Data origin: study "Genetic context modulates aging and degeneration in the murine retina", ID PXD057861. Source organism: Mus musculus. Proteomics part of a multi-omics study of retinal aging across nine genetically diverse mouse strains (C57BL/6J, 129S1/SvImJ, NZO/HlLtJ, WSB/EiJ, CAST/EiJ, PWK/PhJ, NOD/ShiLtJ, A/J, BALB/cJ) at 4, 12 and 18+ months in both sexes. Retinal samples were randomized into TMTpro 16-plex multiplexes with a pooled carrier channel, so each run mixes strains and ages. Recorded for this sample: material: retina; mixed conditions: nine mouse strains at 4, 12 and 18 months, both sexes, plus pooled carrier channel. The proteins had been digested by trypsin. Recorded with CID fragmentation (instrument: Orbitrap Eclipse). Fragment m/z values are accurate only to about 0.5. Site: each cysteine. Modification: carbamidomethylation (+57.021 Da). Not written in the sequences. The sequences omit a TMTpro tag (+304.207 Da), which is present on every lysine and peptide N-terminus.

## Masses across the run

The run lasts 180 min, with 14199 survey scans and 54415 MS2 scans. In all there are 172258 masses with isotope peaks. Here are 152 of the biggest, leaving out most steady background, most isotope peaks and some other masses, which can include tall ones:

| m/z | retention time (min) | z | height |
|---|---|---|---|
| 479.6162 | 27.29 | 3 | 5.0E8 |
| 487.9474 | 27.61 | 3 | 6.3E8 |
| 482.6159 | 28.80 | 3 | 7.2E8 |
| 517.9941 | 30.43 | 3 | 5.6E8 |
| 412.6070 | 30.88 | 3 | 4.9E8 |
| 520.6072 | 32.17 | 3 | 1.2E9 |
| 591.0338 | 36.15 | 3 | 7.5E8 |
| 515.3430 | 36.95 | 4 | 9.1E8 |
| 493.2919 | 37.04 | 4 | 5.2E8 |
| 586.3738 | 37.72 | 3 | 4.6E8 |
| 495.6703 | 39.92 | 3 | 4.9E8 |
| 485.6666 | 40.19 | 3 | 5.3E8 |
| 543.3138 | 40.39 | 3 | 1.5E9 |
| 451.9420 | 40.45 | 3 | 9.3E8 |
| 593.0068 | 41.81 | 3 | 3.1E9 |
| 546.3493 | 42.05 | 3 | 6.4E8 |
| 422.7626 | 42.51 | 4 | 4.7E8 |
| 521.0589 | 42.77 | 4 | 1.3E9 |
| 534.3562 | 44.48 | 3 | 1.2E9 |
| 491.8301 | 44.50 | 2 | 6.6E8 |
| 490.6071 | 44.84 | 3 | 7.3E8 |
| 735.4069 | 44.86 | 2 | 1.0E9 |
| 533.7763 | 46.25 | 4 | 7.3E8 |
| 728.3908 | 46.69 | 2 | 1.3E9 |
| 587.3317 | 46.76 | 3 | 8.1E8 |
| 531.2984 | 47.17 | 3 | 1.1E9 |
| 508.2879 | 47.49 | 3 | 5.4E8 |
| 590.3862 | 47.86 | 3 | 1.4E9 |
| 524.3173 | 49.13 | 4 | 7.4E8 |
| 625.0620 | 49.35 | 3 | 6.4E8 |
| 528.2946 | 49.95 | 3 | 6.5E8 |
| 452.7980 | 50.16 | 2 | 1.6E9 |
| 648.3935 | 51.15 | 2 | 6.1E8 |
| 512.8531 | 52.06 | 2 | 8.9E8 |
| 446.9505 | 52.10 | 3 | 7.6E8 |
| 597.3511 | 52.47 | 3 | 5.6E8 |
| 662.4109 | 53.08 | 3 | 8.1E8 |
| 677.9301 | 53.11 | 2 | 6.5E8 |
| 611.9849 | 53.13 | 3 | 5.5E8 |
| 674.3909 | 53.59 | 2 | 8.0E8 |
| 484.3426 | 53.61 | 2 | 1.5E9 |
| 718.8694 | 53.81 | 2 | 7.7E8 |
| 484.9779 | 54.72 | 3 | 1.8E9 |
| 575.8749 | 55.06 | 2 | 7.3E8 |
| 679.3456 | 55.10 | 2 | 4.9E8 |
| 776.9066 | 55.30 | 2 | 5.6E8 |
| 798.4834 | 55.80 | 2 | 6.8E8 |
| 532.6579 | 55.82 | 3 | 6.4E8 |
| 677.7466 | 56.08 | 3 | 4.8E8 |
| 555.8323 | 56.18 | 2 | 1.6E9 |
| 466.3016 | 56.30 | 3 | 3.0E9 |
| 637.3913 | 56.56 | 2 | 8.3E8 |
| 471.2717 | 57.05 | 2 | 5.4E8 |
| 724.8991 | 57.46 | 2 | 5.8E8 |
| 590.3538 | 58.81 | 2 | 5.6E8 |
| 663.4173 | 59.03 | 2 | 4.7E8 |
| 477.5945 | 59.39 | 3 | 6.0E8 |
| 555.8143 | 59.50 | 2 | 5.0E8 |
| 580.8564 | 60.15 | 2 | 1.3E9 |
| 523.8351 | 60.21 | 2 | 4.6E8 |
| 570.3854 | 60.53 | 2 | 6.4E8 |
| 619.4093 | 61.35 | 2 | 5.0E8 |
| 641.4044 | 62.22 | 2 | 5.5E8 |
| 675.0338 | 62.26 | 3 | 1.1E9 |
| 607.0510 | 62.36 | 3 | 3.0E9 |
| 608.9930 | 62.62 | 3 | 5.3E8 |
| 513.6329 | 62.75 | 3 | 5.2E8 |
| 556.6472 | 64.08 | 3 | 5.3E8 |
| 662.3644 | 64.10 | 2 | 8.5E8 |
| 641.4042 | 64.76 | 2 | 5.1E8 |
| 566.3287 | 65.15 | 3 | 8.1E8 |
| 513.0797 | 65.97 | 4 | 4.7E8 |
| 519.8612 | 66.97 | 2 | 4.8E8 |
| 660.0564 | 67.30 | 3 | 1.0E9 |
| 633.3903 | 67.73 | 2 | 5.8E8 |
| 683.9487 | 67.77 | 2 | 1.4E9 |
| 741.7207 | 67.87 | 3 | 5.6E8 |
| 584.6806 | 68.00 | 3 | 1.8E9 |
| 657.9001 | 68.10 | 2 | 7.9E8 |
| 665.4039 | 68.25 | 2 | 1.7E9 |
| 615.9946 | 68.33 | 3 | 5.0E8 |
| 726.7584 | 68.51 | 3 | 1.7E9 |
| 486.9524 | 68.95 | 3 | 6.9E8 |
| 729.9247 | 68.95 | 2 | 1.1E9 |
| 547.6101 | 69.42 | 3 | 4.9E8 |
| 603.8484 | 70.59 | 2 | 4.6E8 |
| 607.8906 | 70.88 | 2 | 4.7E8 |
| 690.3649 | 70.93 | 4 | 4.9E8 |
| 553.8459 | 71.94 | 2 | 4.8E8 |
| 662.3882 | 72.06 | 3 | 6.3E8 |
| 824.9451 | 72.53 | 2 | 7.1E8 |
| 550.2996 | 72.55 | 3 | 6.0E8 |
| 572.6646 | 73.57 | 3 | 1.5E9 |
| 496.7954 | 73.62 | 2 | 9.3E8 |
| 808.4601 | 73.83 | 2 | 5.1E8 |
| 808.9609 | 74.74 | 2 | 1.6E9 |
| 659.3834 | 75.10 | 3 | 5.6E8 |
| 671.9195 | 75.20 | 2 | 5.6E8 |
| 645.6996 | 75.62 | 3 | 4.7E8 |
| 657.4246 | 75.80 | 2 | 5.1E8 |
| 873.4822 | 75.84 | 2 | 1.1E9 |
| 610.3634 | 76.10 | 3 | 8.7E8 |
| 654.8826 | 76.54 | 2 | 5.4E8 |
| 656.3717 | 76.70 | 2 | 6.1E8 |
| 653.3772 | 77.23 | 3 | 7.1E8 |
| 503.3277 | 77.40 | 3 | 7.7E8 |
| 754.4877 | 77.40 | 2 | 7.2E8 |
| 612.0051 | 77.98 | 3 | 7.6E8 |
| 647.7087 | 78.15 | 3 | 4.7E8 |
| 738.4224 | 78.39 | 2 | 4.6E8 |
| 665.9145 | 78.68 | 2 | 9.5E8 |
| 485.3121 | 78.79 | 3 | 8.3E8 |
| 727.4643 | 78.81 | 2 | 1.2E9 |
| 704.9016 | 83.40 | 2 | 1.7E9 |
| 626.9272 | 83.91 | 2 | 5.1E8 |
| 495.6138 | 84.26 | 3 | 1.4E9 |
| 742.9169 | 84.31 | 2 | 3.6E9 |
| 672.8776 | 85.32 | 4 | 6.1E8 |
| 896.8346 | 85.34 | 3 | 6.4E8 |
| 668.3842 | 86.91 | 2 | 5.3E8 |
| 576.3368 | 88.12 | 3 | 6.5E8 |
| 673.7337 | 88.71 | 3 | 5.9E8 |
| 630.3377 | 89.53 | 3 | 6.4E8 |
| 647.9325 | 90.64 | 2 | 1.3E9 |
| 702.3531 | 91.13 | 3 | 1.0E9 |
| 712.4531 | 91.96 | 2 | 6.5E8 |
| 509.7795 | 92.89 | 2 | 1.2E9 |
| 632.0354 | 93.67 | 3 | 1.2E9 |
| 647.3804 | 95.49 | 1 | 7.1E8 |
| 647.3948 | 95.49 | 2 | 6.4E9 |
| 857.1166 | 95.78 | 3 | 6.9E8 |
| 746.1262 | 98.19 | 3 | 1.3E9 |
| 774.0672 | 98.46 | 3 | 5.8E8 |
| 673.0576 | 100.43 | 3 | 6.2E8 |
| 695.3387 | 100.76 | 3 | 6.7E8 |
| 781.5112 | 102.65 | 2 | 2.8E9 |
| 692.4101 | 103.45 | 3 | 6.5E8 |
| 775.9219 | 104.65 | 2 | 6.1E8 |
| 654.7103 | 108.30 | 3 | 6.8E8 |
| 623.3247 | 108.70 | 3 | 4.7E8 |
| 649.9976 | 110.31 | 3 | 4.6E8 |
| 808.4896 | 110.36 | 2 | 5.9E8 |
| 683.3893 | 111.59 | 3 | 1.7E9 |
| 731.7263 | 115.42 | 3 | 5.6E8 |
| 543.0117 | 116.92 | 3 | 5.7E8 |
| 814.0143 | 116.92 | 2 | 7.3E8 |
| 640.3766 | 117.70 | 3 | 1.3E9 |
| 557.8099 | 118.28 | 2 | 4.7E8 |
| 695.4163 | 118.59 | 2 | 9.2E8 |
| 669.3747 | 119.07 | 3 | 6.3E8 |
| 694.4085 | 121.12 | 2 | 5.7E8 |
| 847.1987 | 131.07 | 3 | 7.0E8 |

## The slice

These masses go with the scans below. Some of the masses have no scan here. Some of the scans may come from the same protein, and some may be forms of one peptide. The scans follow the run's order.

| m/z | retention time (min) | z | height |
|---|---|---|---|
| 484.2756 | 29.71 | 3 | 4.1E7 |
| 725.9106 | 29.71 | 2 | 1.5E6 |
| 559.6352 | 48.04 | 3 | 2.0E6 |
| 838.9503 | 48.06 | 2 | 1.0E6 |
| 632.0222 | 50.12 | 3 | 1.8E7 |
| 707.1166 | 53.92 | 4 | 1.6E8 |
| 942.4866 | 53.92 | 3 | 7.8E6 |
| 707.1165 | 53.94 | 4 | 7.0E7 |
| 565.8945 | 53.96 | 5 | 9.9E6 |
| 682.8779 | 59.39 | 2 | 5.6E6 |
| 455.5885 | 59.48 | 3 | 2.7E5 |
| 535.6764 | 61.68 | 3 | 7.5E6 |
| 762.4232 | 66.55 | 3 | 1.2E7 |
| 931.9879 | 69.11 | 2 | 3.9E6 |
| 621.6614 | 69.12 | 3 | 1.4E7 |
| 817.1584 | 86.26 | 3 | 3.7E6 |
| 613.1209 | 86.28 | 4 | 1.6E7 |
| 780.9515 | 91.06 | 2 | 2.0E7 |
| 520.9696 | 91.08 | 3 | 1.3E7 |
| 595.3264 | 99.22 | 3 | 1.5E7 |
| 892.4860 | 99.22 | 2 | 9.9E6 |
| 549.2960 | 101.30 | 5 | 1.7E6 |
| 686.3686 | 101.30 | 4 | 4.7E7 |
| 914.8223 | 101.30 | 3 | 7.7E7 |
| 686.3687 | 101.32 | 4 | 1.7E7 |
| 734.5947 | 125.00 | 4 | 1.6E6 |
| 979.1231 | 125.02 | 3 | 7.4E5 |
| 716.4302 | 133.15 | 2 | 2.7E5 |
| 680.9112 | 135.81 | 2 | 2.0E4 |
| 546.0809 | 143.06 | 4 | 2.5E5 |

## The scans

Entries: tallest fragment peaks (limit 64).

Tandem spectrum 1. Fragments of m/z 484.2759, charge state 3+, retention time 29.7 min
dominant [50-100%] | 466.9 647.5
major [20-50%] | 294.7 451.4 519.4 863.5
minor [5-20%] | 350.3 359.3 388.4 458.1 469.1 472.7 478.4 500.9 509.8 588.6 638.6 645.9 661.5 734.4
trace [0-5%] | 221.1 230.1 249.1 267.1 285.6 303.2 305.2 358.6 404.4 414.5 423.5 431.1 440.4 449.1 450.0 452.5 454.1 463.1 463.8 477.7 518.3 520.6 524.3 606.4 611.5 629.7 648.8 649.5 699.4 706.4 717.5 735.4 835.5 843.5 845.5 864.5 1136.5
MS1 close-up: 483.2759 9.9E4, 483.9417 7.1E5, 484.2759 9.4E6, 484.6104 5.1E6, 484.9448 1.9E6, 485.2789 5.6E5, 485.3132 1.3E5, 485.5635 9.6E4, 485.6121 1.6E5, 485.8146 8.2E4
Labelled peaks:
466.9 y5^2+
519.4 b2
451.4 y1
294.7 y2^2+
863.5 b5
588.6 y2
500.9 b6^2+
478.4 precursor-H2O^3+
734.4 b4
458.1 y5-H2O^2+ or y5-NH3^2+
350.3 y6^3+ or y3-H2O^2+
864.5 b5 13C
520.6 b2 13C
717.5 y3
606.4 b3
404.4 b1
452.5 y1 13C
735.4 b4 13C
414.5 y4-H2O^2+
Possible identities: {"VDSQEHK": "very strong, 99%"}

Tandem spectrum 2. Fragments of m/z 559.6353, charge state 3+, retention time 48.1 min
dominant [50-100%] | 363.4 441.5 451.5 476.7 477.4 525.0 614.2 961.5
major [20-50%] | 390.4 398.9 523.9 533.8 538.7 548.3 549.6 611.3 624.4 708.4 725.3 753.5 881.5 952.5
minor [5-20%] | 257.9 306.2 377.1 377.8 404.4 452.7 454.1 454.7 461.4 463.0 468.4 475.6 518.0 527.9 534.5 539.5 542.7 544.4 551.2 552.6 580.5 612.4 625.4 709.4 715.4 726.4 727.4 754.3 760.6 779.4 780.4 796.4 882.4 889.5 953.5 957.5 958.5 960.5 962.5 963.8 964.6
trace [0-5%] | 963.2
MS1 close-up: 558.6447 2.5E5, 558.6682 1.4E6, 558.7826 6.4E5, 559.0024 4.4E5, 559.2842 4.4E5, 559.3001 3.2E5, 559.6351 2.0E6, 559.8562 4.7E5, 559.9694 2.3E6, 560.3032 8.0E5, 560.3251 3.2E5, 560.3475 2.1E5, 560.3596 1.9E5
Labelled peaks:
614.2 b8^2+
451.5 y1
441.5 b5^2+
476.7 b6^2+
525.0 b7-H2O^2+
363.4 y3^2+
611.3 y2
725.3 y3
881.5 b5
398.9 y4^2+
952.5 b6
753.5 b4
624.4 b3
533.8 b7^2+
612.4 y2 13C
726.4 y3 13C
404.4 b1
377.1 b4^2+
779.4 y4-NH3
306.2 y2^2+
882.4 b5 13C
463.0 y5^2+
953.5 b6 13C
461.4 b2
452.7 y1 13C
754.3 b4 13C
796.4 y4
780.4 y4-NH3 13C
625.4 b3 13C
Possible identities: {"VGYEQANCK": "very strong, 99%"}

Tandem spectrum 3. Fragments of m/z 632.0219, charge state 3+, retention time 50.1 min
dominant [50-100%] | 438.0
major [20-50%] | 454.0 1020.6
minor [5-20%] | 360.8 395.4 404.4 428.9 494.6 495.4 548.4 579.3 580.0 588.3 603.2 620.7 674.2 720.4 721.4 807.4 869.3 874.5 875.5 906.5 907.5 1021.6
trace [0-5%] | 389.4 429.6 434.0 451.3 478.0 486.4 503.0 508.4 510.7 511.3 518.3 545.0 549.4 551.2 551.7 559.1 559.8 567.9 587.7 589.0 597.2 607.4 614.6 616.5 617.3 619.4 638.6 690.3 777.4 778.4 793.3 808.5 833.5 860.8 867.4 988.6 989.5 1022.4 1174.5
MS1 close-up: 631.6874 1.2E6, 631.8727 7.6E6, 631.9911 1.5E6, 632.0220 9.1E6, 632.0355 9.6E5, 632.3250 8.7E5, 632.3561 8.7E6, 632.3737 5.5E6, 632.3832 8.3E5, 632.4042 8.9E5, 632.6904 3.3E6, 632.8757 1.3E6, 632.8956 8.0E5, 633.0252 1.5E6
Labelled peaks:
438.0 y6^2+
1020.6 b8
454.0 b7^2+
1021.6 b8 13C
874.5 y6
720.4 y4
906.5 b7
494.6 y7^2+
404.4 b6^2+
875.5 y6 13C
580.0 y9^2+
807.4 b6
721.4 y4 13C
907.5 b7 13C
510.7 b8^2+
777.4 y5
988.6 y7
508.4 y2
989.5 y7 13C
451.3 y1
808.5 b6 13C
Possible identities: {"ASATTAVNPGPDGK": "very strong, 99%"}

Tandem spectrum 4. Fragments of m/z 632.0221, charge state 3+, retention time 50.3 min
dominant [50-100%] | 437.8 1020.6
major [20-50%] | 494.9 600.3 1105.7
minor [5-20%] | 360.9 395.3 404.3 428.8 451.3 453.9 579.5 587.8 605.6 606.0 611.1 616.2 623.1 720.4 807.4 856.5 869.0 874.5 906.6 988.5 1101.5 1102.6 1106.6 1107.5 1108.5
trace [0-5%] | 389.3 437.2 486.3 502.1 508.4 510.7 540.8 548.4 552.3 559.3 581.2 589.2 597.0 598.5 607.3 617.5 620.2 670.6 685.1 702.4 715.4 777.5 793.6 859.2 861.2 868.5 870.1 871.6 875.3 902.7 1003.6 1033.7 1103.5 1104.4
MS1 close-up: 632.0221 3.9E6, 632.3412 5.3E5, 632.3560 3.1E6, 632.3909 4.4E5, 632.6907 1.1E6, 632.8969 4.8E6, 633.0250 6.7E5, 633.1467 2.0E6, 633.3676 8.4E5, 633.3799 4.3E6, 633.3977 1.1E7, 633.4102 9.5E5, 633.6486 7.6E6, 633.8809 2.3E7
The same precursor as scan 3 and at about the same time. Recurring here: that scan's y1, y2, y4, y5, y6, y6^2+, y7 and y7^2+.
Labelled peaks:
437.8 y6^2+
1020.6 b8
494.9 y7^2+
874.5 y6
453.9 b7^2+
720.4 y4
906.6 b7
360.9 y4^2+
404.3 b6^2+
587.8 b10^2+
807.4 b6
451.3 y1
988.5 y7
856.5 y6-H2O
617.5 b4-H2O
559.3 b9^2+
508.4 y2
389.3 y5^2+
702.4 y4-H2O
777.5 y5
1003.6 b8-NH3
Possible identities: {"ASATTAVNPGPDGK": "very strong, 99%"}

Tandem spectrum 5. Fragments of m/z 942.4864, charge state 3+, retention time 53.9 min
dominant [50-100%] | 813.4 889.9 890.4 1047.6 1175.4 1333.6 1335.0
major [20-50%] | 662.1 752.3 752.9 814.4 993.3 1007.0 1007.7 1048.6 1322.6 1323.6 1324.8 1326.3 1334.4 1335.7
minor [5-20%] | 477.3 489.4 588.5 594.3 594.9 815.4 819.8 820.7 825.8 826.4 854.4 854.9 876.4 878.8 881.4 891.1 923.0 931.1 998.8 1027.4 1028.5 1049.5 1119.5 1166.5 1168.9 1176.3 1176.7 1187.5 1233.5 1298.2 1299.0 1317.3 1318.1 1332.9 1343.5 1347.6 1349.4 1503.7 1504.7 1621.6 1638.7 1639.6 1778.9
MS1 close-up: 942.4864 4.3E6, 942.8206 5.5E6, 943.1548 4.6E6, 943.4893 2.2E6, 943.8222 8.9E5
Labelled peaks:
813.4 y7
1047.6 y9
1175.4 y18^2+ or y11
889.9 b11^2+
1326.3 b19^2+
1048.6 y9 13C
1007.0 b13^2+
752.3 b8^2+
814.4 y7 13C
1322.6 y12
662.1 y12^2+
477.3 b2
1503.7 b8
594.3 b5^2+
854.9 b10^2+
881.4 b11-NH3^2+ or b11-H2O^2+
1187.5 b5
1119.5 b15^2+
826.4 b9^2+
1317.3 b19-H2O^2+
1504.7 b8 13C
1233.5 b17^2+
1638.7 y15
1778.9 b11
489.4 y4
1168.9 b16^2+
819.8 y15^2+
Possible identities: {"GDYKDNSDFGAPHPQVQSVR": "very strong, 99%"}

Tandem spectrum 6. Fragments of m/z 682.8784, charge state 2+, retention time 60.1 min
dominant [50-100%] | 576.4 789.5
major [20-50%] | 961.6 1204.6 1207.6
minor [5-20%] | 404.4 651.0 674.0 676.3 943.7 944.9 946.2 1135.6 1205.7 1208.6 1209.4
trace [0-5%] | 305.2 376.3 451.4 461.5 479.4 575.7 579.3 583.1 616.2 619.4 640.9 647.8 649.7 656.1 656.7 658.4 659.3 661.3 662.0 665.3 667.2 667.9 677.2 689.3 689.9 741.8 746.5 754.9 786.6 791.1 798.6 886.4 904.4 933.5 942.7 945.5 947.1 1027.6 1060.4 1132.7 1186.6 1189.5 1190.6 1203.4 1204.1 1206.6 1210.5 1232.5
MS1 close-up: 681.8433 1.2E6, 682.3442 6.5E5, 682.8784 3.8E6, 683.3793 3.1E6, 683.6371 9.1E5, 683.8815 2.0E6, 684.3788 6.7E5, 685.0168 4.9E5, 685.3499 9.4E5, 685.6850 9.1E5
Labelled peaks:
789.5 y7
576.4 b3
961.6 y9
674.0 precursor-H2O^2+
404.4 b1
659.3 y6-NH3
376.3 a1
658.4 y6-H2O
1190.6 b9
886.4 y8-H2O
579.3 y5
786.6 b5
461.5 b2
Possible identities: {"VGDLPPGSYR": "very strong, 99%"}

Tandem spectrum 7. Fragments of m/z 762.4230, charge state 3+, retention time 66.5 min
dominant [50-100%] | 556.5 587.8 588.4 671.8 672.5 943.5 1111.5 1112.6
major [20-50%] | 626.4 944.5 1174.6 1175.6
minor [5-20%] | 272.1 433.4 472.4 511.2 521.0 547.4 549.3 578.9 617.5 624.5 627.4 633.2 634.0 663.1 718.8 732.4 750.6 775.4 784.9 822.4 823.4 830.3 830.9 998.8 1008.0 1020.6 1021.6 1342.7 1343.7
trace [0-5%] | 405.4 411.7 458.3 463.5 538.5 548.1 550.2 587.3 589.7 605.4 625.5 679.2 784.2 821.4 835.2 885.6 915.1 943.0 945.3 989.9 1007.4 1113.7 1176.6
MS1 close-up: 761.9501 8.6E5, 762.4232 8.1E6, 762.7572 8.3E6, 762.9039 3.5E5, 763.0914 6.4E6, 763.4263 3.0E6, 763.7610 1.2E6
Labelled peaks:
587.8 y12^2+
1111.5 b10
943.5 b8
671.8 y14^2+
556.5 b10^2+
1112.6 b10 13C
1174.6 y12
944.5 b8 13C
626.4 y6
521.0 b9^2+
433.4 b2
998.8 b20-H2O^2+
1020.6 y10
472.4 b8^2+
830.9 b16^2+
511.2 y5-H2O or y10^2+
822.4 y8
633.2 b12^2+
624.5 b12-H2O^2+
627.4 y6 13C
775.4 b6
1021.6 y10 13C
617.5 b4
272.1 y2
1342.7 y14
732.4 b14^2+
823.4 y8 13C
458.3 y4
821.4 b16-H2O^2+
835.2 y18^2+
405.4 a2
411.7 y8^2+
Possible identities: {"GAPSTGPAPAPGPTPVPASVPR": "very strong, 99%"}

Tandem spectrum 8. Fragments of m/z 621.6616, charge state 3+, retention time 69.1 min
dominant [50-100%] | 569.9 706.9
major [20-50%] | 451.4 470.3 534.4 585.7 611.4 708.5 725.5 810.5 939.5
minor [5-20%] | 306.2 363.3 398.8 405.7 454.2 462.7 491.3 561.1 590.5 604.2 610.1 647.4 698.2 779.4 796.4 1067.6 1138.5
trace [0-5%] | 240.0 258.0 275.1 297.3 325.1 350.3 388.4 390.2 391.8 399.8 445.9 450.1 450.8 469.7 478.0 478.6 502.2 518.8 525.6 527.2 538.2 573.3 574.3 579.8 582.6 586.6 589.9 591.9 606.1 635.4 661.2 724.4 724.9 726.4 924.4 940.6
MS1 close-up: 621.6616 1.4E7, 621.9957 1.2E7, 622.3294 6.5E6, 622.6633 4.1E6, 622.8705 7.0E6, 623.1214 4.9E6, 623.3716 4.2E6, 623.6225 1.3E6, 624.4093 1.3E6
Relative to scan 2, this peptide measures about 186.08 Da heavier. Recurring here: scan 2's y1, y2, y3, y3^2+, y4, y4^2+ and y5^2+. Shifted by that mass, divided by the ion's charge: that scan's b1 to 590.5 (b2 here), b2 to 647.4 (b3 here), b3 to 810.5 (b4 here), b4 to 939.5 (b5 here), b4^2+ to 470.3 (b5^2+ here).
Labelled peaks:
569.9 b7^2+
706.9 b9^2+
451.4 y1
725.5 y3
611.4 y2
810.5 b4
470.3 b5^2+
939.5 b5
534.4 b6^2+
708.5 y3-NH3
779.4 y4-NH3
363.3 y3^2+
462.7 y5^2+
1067.6 b6
647.4 b3
398.8 y4^2+
405.7 b4^2+
590.5 b2
796.4 y4
491.3 b1
940.6 b5 13C
726.4 y3 13C
924.4 y5
Possible identities: {"WVGYEQANCK": "very strong, 99%"}

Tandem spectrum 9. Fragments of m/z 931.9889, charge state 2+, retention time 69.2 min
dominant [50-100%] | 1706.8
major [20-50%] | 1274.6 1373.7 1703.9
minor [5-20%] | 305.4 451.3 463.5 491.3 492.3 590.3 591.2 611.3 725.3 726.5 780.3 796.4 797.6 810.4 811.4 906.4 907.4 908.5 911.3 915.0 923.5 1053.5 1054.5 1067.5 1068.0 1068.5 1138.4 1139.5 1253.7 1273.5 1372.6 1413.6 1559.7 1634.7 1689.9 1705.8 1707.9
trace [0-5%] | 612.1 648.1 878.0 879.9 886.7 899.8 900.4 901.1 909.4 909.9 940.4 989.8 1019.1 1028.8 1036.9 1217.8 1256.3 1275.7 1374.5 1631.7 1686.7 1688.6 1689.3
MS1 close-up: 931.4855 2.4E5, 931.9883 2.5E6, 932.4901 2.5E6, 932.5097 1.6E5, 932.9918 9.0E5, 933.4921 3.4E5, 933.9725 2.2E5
Same neutral mass as scan 8, at another charge and at about the same time. Recurring here: that scan's b1, b2, b4, b6, y1, y2, y3 and y4.
Labelled peaks:
491.3 b1
1273.5 y8
590.3 b2
725.3 y3
907.4 y5-NH3
796.4 y4
1067.5 b6
1372.6 y9
1053.5 y6
911.3 a5
611.3 y2
451.3 y1
906.4 y5-H2O
726.5 y3 13C
810.4 b4
1138.4 b7
Possible identities: {"WVGYEQANCK": "very strong, 99%"}

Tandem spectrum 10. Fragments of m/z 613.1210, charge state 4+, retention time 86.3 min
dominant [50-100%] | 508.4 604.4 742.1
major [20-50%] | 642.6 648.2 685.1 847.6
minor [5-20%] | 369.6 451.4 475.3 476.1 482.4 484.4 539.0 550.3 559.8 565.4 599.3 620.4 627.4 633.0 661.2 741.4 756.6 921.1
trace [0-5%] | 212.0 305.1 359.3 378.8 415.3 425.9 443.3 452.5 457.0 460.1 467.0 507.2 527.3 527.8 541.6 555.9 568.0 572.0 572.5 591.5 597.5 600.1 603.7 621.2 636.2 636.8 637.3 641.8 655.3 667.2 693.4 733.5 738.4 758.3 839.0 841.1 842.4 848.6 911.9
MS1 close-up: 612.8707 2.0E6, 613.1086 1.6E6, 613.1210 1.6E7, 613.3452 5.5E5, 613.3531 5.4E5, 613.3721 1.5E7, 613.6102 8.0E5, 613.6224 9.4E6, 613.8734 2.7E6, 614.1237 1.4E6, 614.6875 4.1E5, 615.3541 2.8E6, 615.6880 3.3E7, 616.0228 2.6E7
Labelled peaks:
742.1 b7^2+
508.4 y2
847.6 b9^2+
685.1 b6^2+
484.4 y6^2+
451.4 y1
921.1 b10^2+
539.0 b4^2+
756.6 y4
475.3 y6-H2O^2+
452.5 y1 13C
541.6 y7^2+
591.5 y3-H2O
Possible identities: {"KIILYENPNFTGK": "very strong, 99%"}

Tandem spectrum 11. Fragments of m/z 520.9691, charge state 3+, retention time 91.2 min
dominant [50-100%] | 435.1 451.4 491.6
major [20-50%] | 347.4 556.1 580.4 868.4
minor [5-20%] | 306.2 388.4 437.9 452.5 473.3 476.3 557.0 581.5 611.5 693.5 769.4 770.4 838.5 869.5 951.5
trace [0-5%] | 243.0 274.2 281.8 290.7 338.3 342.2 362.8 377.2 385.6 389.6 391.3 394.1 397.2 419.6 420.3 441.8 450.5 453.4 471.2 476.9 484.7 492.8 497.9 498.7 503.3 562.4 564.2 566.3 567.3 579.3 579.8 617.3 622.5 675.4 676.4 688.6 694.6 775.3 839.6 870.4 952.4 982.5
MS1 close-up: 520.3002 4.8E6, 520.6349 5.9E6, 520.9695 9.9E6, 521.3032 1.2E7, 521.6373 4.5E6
Labelled peaks:
491.6 b6^2+
451.4 y1
435.1 b5^2+
580.4 y2
556.1 b7^2+
347.4 y3^2+
868.4 b5
581.5 y2 13C
693.5 y3
769.4 b4
452.5 y1 13C
473.3 b2-H2O
770.4 b4 13C
694.6 y3 13C
397.2 y4^2+
562.4 y2-H2O
622.5 b3
Possible identities: {"GEMFVLEK": "very strong, 99%"}

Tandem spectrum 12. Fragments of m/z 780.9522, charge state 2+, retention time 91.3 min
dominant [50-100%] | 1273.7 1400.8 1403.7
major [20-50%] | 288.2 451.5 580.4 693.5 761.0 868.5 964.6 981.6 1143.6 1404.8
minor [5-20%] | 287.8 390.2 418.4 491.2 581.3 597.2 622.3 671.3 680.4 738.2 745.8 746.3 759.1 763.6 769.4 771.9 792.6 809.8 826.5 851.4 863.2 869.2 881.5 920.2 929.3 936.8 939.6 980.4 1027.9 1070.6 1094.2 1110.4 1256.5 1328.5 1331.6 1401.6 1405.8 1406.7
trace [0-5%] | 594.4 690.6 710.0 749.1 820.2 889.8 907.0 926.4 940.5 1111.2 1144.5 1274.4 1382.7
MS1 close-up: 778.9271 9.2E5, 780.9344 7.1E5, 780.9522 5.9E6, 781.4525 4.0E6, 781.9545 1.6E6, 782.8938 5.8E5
The same neutral mass as scan 11, in a different charge state and at about the same time. Shared peaks include scan 11's b3, b4, b5, y1, y2 and y3.
Labelled peaks:
451.5 y1
868.5 b5
693.5 y3
580.4 y2
981.6 b6
769.4 b4
1110.4 b7
622.3 b3
771.9 precursor-H2O^2+
1070.6 y6
939.6 y5
792.6 y4
491.2 b2
581.3 y2 13C
594.4 a3
940.5 y5 13C
Possible identities: {"GEMFVLEK": "very strong, 99%"}

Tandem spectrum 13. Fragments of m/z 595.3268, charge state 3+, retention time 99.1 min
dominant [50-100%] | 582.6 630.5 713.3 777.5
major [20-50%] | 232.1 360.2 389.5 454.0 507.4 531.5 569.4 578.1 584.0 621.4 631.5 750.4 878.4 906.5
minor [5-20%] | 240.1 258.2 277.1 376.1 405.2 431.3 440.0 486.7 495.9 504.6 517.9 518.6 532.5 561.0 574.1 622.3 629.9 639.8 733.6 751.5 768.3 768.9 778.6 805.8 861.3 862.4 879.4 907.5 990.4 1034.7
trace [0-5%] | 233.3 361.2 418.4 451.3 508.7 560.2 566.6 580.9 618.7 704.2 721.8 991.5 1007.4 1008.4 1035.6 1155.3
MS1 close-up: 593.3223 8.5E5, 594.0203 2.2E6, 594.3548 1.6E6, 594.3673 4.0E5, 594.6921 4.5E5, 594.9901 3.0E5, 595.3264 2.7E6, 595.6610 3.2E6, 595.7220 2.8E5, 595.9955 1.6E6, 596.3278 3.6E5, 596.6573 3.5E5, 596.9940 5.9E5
Labelled peaks:
713.3 b9^2+
630.5 b3
582.6 b7^2+
454.0 b5^2+
631.5 b3 13C
621.4 y5
578.1 y9^2+
389.5 b4^2+
750.4 y6
906.5 b5
232.1 y2
878.4 y7
531.5 b2
360.2 y3
507.4 y4
440.0 y7^2+
907.5 b5 13C
751.5 y6 13C
622.3 y5 13C
805.8 b11^2+
504.6 y8^2+
879.4 y7 13C
639.8 b8^2+
517.9 b6^2+
861.3 y7-NH3
990.4 y8-NH3
1034.7 b6
532.5 b2 13C
862.4 y7-NH3 13C
991.5 y8-NH3 13C
1007.4 y8
1035.6 b6 13C
418.4 b1
361.2 y3 13C
Possible identities: {"LIVFEQENFQGR": "very strong, 99%"}

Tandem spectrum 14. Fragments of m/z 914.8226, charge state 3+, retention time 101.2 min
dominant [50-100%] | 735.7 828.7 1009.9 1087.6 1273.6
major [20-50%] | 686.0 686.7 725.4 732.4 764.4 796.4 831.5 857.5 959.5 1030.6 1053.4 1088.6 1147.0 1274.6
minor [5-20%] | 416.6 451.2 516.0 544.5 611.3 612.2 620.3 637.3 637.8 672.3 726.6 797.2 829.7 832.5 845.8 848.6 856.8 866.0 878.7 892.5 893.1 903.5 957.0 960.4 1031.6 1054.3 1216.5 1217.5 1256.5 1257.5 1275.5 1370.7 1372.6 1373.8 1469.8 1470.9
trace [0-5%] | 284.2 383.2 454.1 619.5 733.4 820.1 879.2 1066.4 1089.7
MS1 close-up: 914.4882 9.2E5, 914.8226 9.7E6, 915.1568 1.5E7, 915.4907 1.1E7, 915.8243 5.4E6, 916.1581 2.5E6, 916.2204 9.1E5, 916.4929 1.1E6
Against scan 9, this peptide measures about 879.48 Da heavier. Shared peaks include scan 9's y1, y2, y3, y4, y6, y8 and y9. Moved by the same mass: scan 9's b1 to 1370.7 (b11 here), b2 to 1469.8 (b12 here).
Labelled peaks:
735.7 b12^2+
1273.6 y8
1009.9 b17^2+
1087.6 b9
828.7 y11^2+
1147.0 b19^2+
1274.6 y8 13C
1030.6 b8
831.5 b6
725.4 y3
959.5 b7
764.4 b13^2+
1088.6 b9 13C
686.0 b11^2+
796.4 y4
732.4 b5
1053.4 y6
1469.8 b12
832.5 b6 13C
1031.6 b8 13C
611.3 y2
960.4 b7 13C
451.2 y1
1470.9 b12 13C
637.3 y8^2+
892.5 y13^2+
1216.5 y7
856.8 y12^2+
1054.3 y6 13C
1217.5 y7 13C
845.8 b14^2+
1372.6 y9
1370.7 b11
726.6 y3 13C
612.2 y2 13C
733.4 b5 13C
619.5 b4
1066.4 b18^2+
Possible identities: {"AGSVLVQAGPWVGYEQANCK": "very strong, 99%"}

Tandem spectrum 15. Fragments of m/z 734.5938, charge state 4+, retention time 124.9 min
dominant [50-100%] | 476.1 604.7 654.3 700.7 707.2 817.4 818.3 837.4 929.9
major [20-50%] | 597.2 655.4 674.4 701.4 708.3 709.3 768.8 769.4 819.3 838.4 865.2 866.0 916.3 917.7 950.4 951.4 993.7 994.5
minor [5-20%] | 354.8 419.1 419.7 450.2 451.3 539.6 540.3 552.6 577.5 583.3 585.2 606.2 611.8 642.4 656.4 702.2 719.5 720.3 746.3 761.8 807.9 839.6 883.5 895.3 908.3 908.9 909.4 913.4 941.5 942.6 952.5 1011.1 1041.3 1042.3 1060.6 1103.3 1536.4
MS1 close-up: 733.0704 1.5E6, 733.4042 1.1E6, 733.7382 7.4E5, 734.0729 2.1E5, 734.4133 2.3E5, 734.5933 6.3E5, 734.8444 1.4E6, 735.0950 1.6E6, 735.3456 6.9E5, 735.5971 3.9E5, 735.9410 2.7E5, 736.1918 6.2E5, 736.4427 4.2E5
Labelled peaks:
817.4 y6
654.3 y5
837.4 b5
818.3 y6 13C
476.1 b2
700.7 y11^2+
950.4 b6
838.4 b5 13C
865.2 y14^2+
655.4 y5 13C
951.4 b6 13C
993.7 y16^2+
917.7 b14^2+
597.2 y4
916.3 y7
768.8 b11^2+
719.5 b10^2+
450.2 y3
807.9 y13^2+
Possible identities: {"GNTMEIQEDDVPSLWVYGFCDR": "very strong, 99%"}

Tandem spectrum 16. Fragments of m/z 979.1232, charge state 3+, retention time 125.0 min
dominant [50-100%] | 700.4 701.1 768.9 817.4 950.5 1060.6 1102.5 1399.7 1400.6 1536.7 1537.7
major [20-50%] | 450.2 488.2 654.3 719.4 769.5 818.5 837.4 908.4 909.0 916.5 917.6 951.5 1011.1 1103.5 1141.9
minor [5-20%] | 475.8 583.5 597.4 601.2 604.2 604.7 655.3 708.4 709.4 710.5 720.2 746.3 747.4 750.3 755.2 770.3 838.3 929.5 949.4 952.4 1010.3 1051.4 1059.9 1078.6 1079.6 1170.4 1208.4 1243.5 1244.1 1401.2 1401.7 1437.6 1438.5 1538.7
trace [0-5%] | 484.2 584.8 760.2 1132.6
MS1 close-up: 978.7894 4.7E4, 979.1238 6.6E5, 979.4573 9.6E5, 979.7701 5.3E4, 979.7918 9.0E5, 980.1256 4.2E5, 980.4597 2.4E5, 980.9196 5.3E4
Same neutral mass as scan 15, in a different charge state and at about the same time. The peaks in common include that scan's b5, b6, b11^2+, y3, y4, y5, y7 and y11^2+.
Labelled peaks:
1536.7 b11
1537.7 b11 13C
768.9 b11^2+
1399.7 y11
950.5 b6
1400.6 y11 13C
817.4 y6 or b12^2+
1102.5 y8
700.4 y11^2+
654.3 y5
916.5 y7
1141.9 b17^2+
1103.5 y8 13C
837.4 b5
951.5 b6 13C
908.4 b14-H2O^2+
450.2 y3
1010.3 b15^2+
655.3 y5 13C
1078.6 b7
1243.5 b19^2+
708.4 b4
750.3 y12^2+
1059.9 b16^2+
1437.6 b10
597.4 y4
838.3 b5 13C
709.4 b4 13C
475.8 b6^2+
929.5 y15^2+
1438.5 b10 13C
1132.6 b17-H2O^2+
Possible identities: {"GNTMEIQEDDVPSLWVYGFCDR": "very strong, 99%"}

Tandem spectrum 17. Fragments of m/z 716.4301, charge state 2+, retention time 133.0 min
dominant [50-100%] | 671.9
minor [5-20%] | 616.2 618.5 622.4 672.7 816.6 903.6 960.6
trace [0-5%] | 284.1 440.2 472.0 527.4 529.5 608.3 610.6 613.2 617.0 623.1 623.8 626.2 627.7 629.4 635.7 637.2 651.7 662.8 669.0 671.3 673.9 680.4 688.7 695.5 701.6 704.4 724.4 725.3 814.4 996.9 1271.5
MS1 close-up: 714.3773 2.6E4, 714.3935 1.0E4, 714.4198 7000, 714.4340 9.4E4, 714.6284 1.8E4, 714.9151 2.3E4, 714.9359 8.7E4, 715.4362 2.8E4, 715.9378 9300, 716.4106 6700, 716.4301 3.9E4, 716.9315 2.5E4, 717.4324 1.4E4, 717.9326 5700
Labelled peaks:
816.6 b5
618.5 b3
616.2 y6
960.6 b7
903.6 b6
617.0 y6 13C
472.0 y4
Possible identities: {"SLIVVSGPWVA": "strong, 85%", "something else": "very weak, 15%"}

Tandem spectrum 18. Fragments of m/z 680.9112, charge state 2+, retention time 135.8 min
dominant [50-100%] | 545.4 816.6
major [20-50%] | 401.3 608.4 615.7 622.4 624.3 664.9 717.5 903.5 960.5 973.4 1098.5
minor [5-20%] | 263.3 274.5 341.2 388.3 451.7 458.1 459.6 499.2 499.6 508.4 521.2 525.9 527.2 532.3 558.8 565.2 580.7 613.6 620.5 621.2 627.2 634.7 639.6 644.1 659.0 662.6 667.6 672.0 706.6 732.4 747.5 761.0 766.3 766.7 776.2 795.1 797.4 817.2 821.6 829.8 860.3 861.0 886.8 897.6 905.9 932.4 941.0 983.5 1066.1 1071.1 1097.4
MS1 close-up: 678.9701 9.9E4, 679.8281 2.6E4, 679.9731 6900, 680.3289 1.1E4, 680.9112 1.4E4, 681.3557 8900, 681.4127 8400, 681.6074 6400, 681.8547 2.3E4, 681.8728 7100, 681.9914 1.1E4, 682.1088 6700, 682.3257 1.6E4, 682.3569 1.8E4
Relative to scan 17, the neutral mass is about 71.04 Da lighter. Recurring here: scan 17's b5, b6 and b7. Moved by the same mass: scan 17's y4 to 401.3 (y3 here), y6 to 545.4 (y5 here).
Labelled peaks:
816.6 b5
545.4 y5
960.5 b7
717.5 b4
903.5 b6
401.3 y3
672.0 precursor-H2O^2+
527.2 y5-H2O
458.1 y4
Possible identities: {"SLIVVSGPWV": "moderate, 65%", "something else": "very weak, 35%"}

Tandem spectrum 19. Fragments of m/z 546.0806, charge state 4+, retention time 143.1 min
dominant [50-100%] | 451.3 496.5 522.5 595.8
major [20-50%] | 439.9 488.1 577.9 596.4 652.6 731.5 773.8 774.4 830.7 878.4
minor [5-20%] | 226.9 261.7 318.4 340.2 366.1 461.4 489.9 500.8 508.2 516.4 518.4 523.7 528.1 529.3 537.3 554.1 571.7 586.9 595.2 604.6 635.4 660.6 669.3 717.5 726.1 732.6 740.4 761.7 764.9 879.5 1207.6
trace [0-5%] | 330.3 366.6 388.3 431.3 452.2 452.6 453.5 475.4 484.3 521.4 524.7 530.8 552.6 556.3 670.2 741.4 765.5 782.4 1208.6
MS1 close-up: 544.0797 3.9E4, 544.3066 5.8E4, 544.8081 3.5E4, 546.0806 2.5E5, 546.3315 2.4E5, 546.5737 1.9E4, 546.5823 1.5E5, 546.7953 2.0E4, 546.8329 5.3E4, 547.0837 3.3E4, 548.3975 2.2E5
Labelled peaks:
496.5 b6^2+
451.3 y1
522.5 y2
595.8 y8^2+
488.1 y6^2+
731.5 b4
652.6 y9^2+
878.4 b5
774.4 b11^2+
830.7 b12^2+
726.1 y10^2+
660.6 b3
635.4 y3
318.4 y3^2+
261.7 y2^2+
1207.6 b8
717.5 b10^2+
732.6 b4 13C
604.6 b8^2+
879.5 b5 13C
761.7 y11^2+
1208.6 b8 13C
452.2 y1 13C
552.6 y7^2+
Possible identities: {"ELLAFLSEPEILAK": "very strong, 99%"}

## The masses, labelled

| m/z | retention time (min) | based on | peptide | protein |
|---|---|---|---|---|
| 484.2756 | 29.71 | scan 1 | VDSQEHK | Crybb2 |
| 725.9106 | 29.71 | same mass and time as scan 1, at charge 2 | VDSQEHK | Crybb2 |
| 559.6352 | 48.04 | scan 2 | VGYEQANCK | Crybb2 |
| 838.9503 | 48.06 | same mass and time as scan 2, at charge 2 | VGYEQANCK | Crybb2 |
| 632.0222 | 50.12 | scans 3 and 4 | ASATTAVNPGPDGK | Crybb1 |
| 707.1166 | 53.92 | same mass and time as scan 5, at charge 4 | GDYKDNSDFGAPHPQVQSVR | Crybb2 |
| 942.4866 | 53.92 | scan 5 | GDYKDNSDFGAPHPQVQSVR | Crybb2 |
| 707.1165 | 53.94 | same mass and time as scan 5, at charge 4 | GDYKDNSDFGAPHPQVQSVR | Crybb2 |
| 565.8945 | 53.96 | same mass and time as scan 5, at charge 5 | GDYKDNSDFGAPHPQVQSVR | Crybb2 |
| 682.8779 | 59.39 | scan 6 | VGDLPPGSYR | Crybb1 |
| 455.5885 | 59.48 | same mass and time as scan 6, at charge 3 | VGDLPPGSYR | Crybb1 |
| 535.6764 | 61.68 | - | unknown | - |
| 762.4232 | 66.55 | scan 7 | GAPSTGPAPAPGPTPVPASVPR | Crybb1 |
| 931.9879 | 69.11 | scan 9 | WVGYEQANCK | Crybb2 |
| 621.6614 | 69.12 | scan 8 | WVGYEQANCK | Crybb2 |
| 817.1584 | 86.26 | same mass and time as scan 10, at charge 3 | KIILYENPNFTGK | Crybb2 |
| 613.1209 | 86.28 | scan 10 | KIILYENPNFTGK | Crybb2 |
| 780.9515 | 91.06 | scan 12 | GEMFVLEK | Crybb1 |
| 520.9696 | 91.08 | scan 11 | GEMFVLEK | Crybb1 |
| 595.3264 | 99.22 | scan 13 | LIVFEQENFQGR | Crybb1 |
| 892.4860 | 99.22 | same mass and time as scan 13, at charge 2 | LIVFEQENFQGR | Crybb1 |
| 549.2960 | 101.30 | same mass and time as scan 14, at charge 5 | AGSVLVQAGPWVGYEQANCK | Crybb2 |
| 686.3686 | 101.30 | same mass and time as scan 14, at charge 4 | AGSVLVQAGPWVGYEQANCK | Crybb2 |
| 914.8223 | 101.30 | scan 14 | AGSVLVQAGPWVGYEQANCK | Crybb2 |
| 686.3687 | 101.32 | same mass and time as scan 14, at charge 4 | AGSVLVQAGPWVGYEQANCK | Crybb2 |
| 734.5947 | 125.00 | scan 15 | GNTMEIQEDDVPSLWVYGFCDR | Crybb1 |
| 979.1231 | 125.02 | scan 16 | GNTMEIQEDDVPSLWVYGFCDR | Crybb1 |
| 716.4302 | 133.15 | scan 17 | SLIVVSGPWVA | Crybb1 |
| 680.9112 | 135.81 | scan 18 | SLIVVSGPWV (uncertain) | Crybb1, if the peptide is right |
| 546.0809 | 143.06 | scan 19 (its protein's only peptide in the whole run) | ELLAFLSEPEILAK | Rimoc1 (rests on one peptide) |

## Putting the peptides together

- Scans 1, 2, 5, 8, 9, 10 and 14: 6 peptides of Beta-crystallin B2 (Crybb2, P62696). These scans cover residues 49-68, 102-120 and 169-188 of its 205 residues.
- Scans 3, 4, 6, 7, 11, 12, 13, 15, 16 and 17: 7 peptides of Beta-crystallin B1 (Crybb1, Q9WVJ5). These scans cover residues 7-20, 23-44, 49-70, 91-101, 109-116 and 159-180 of its 250 residues. Scan 18 may belong here too.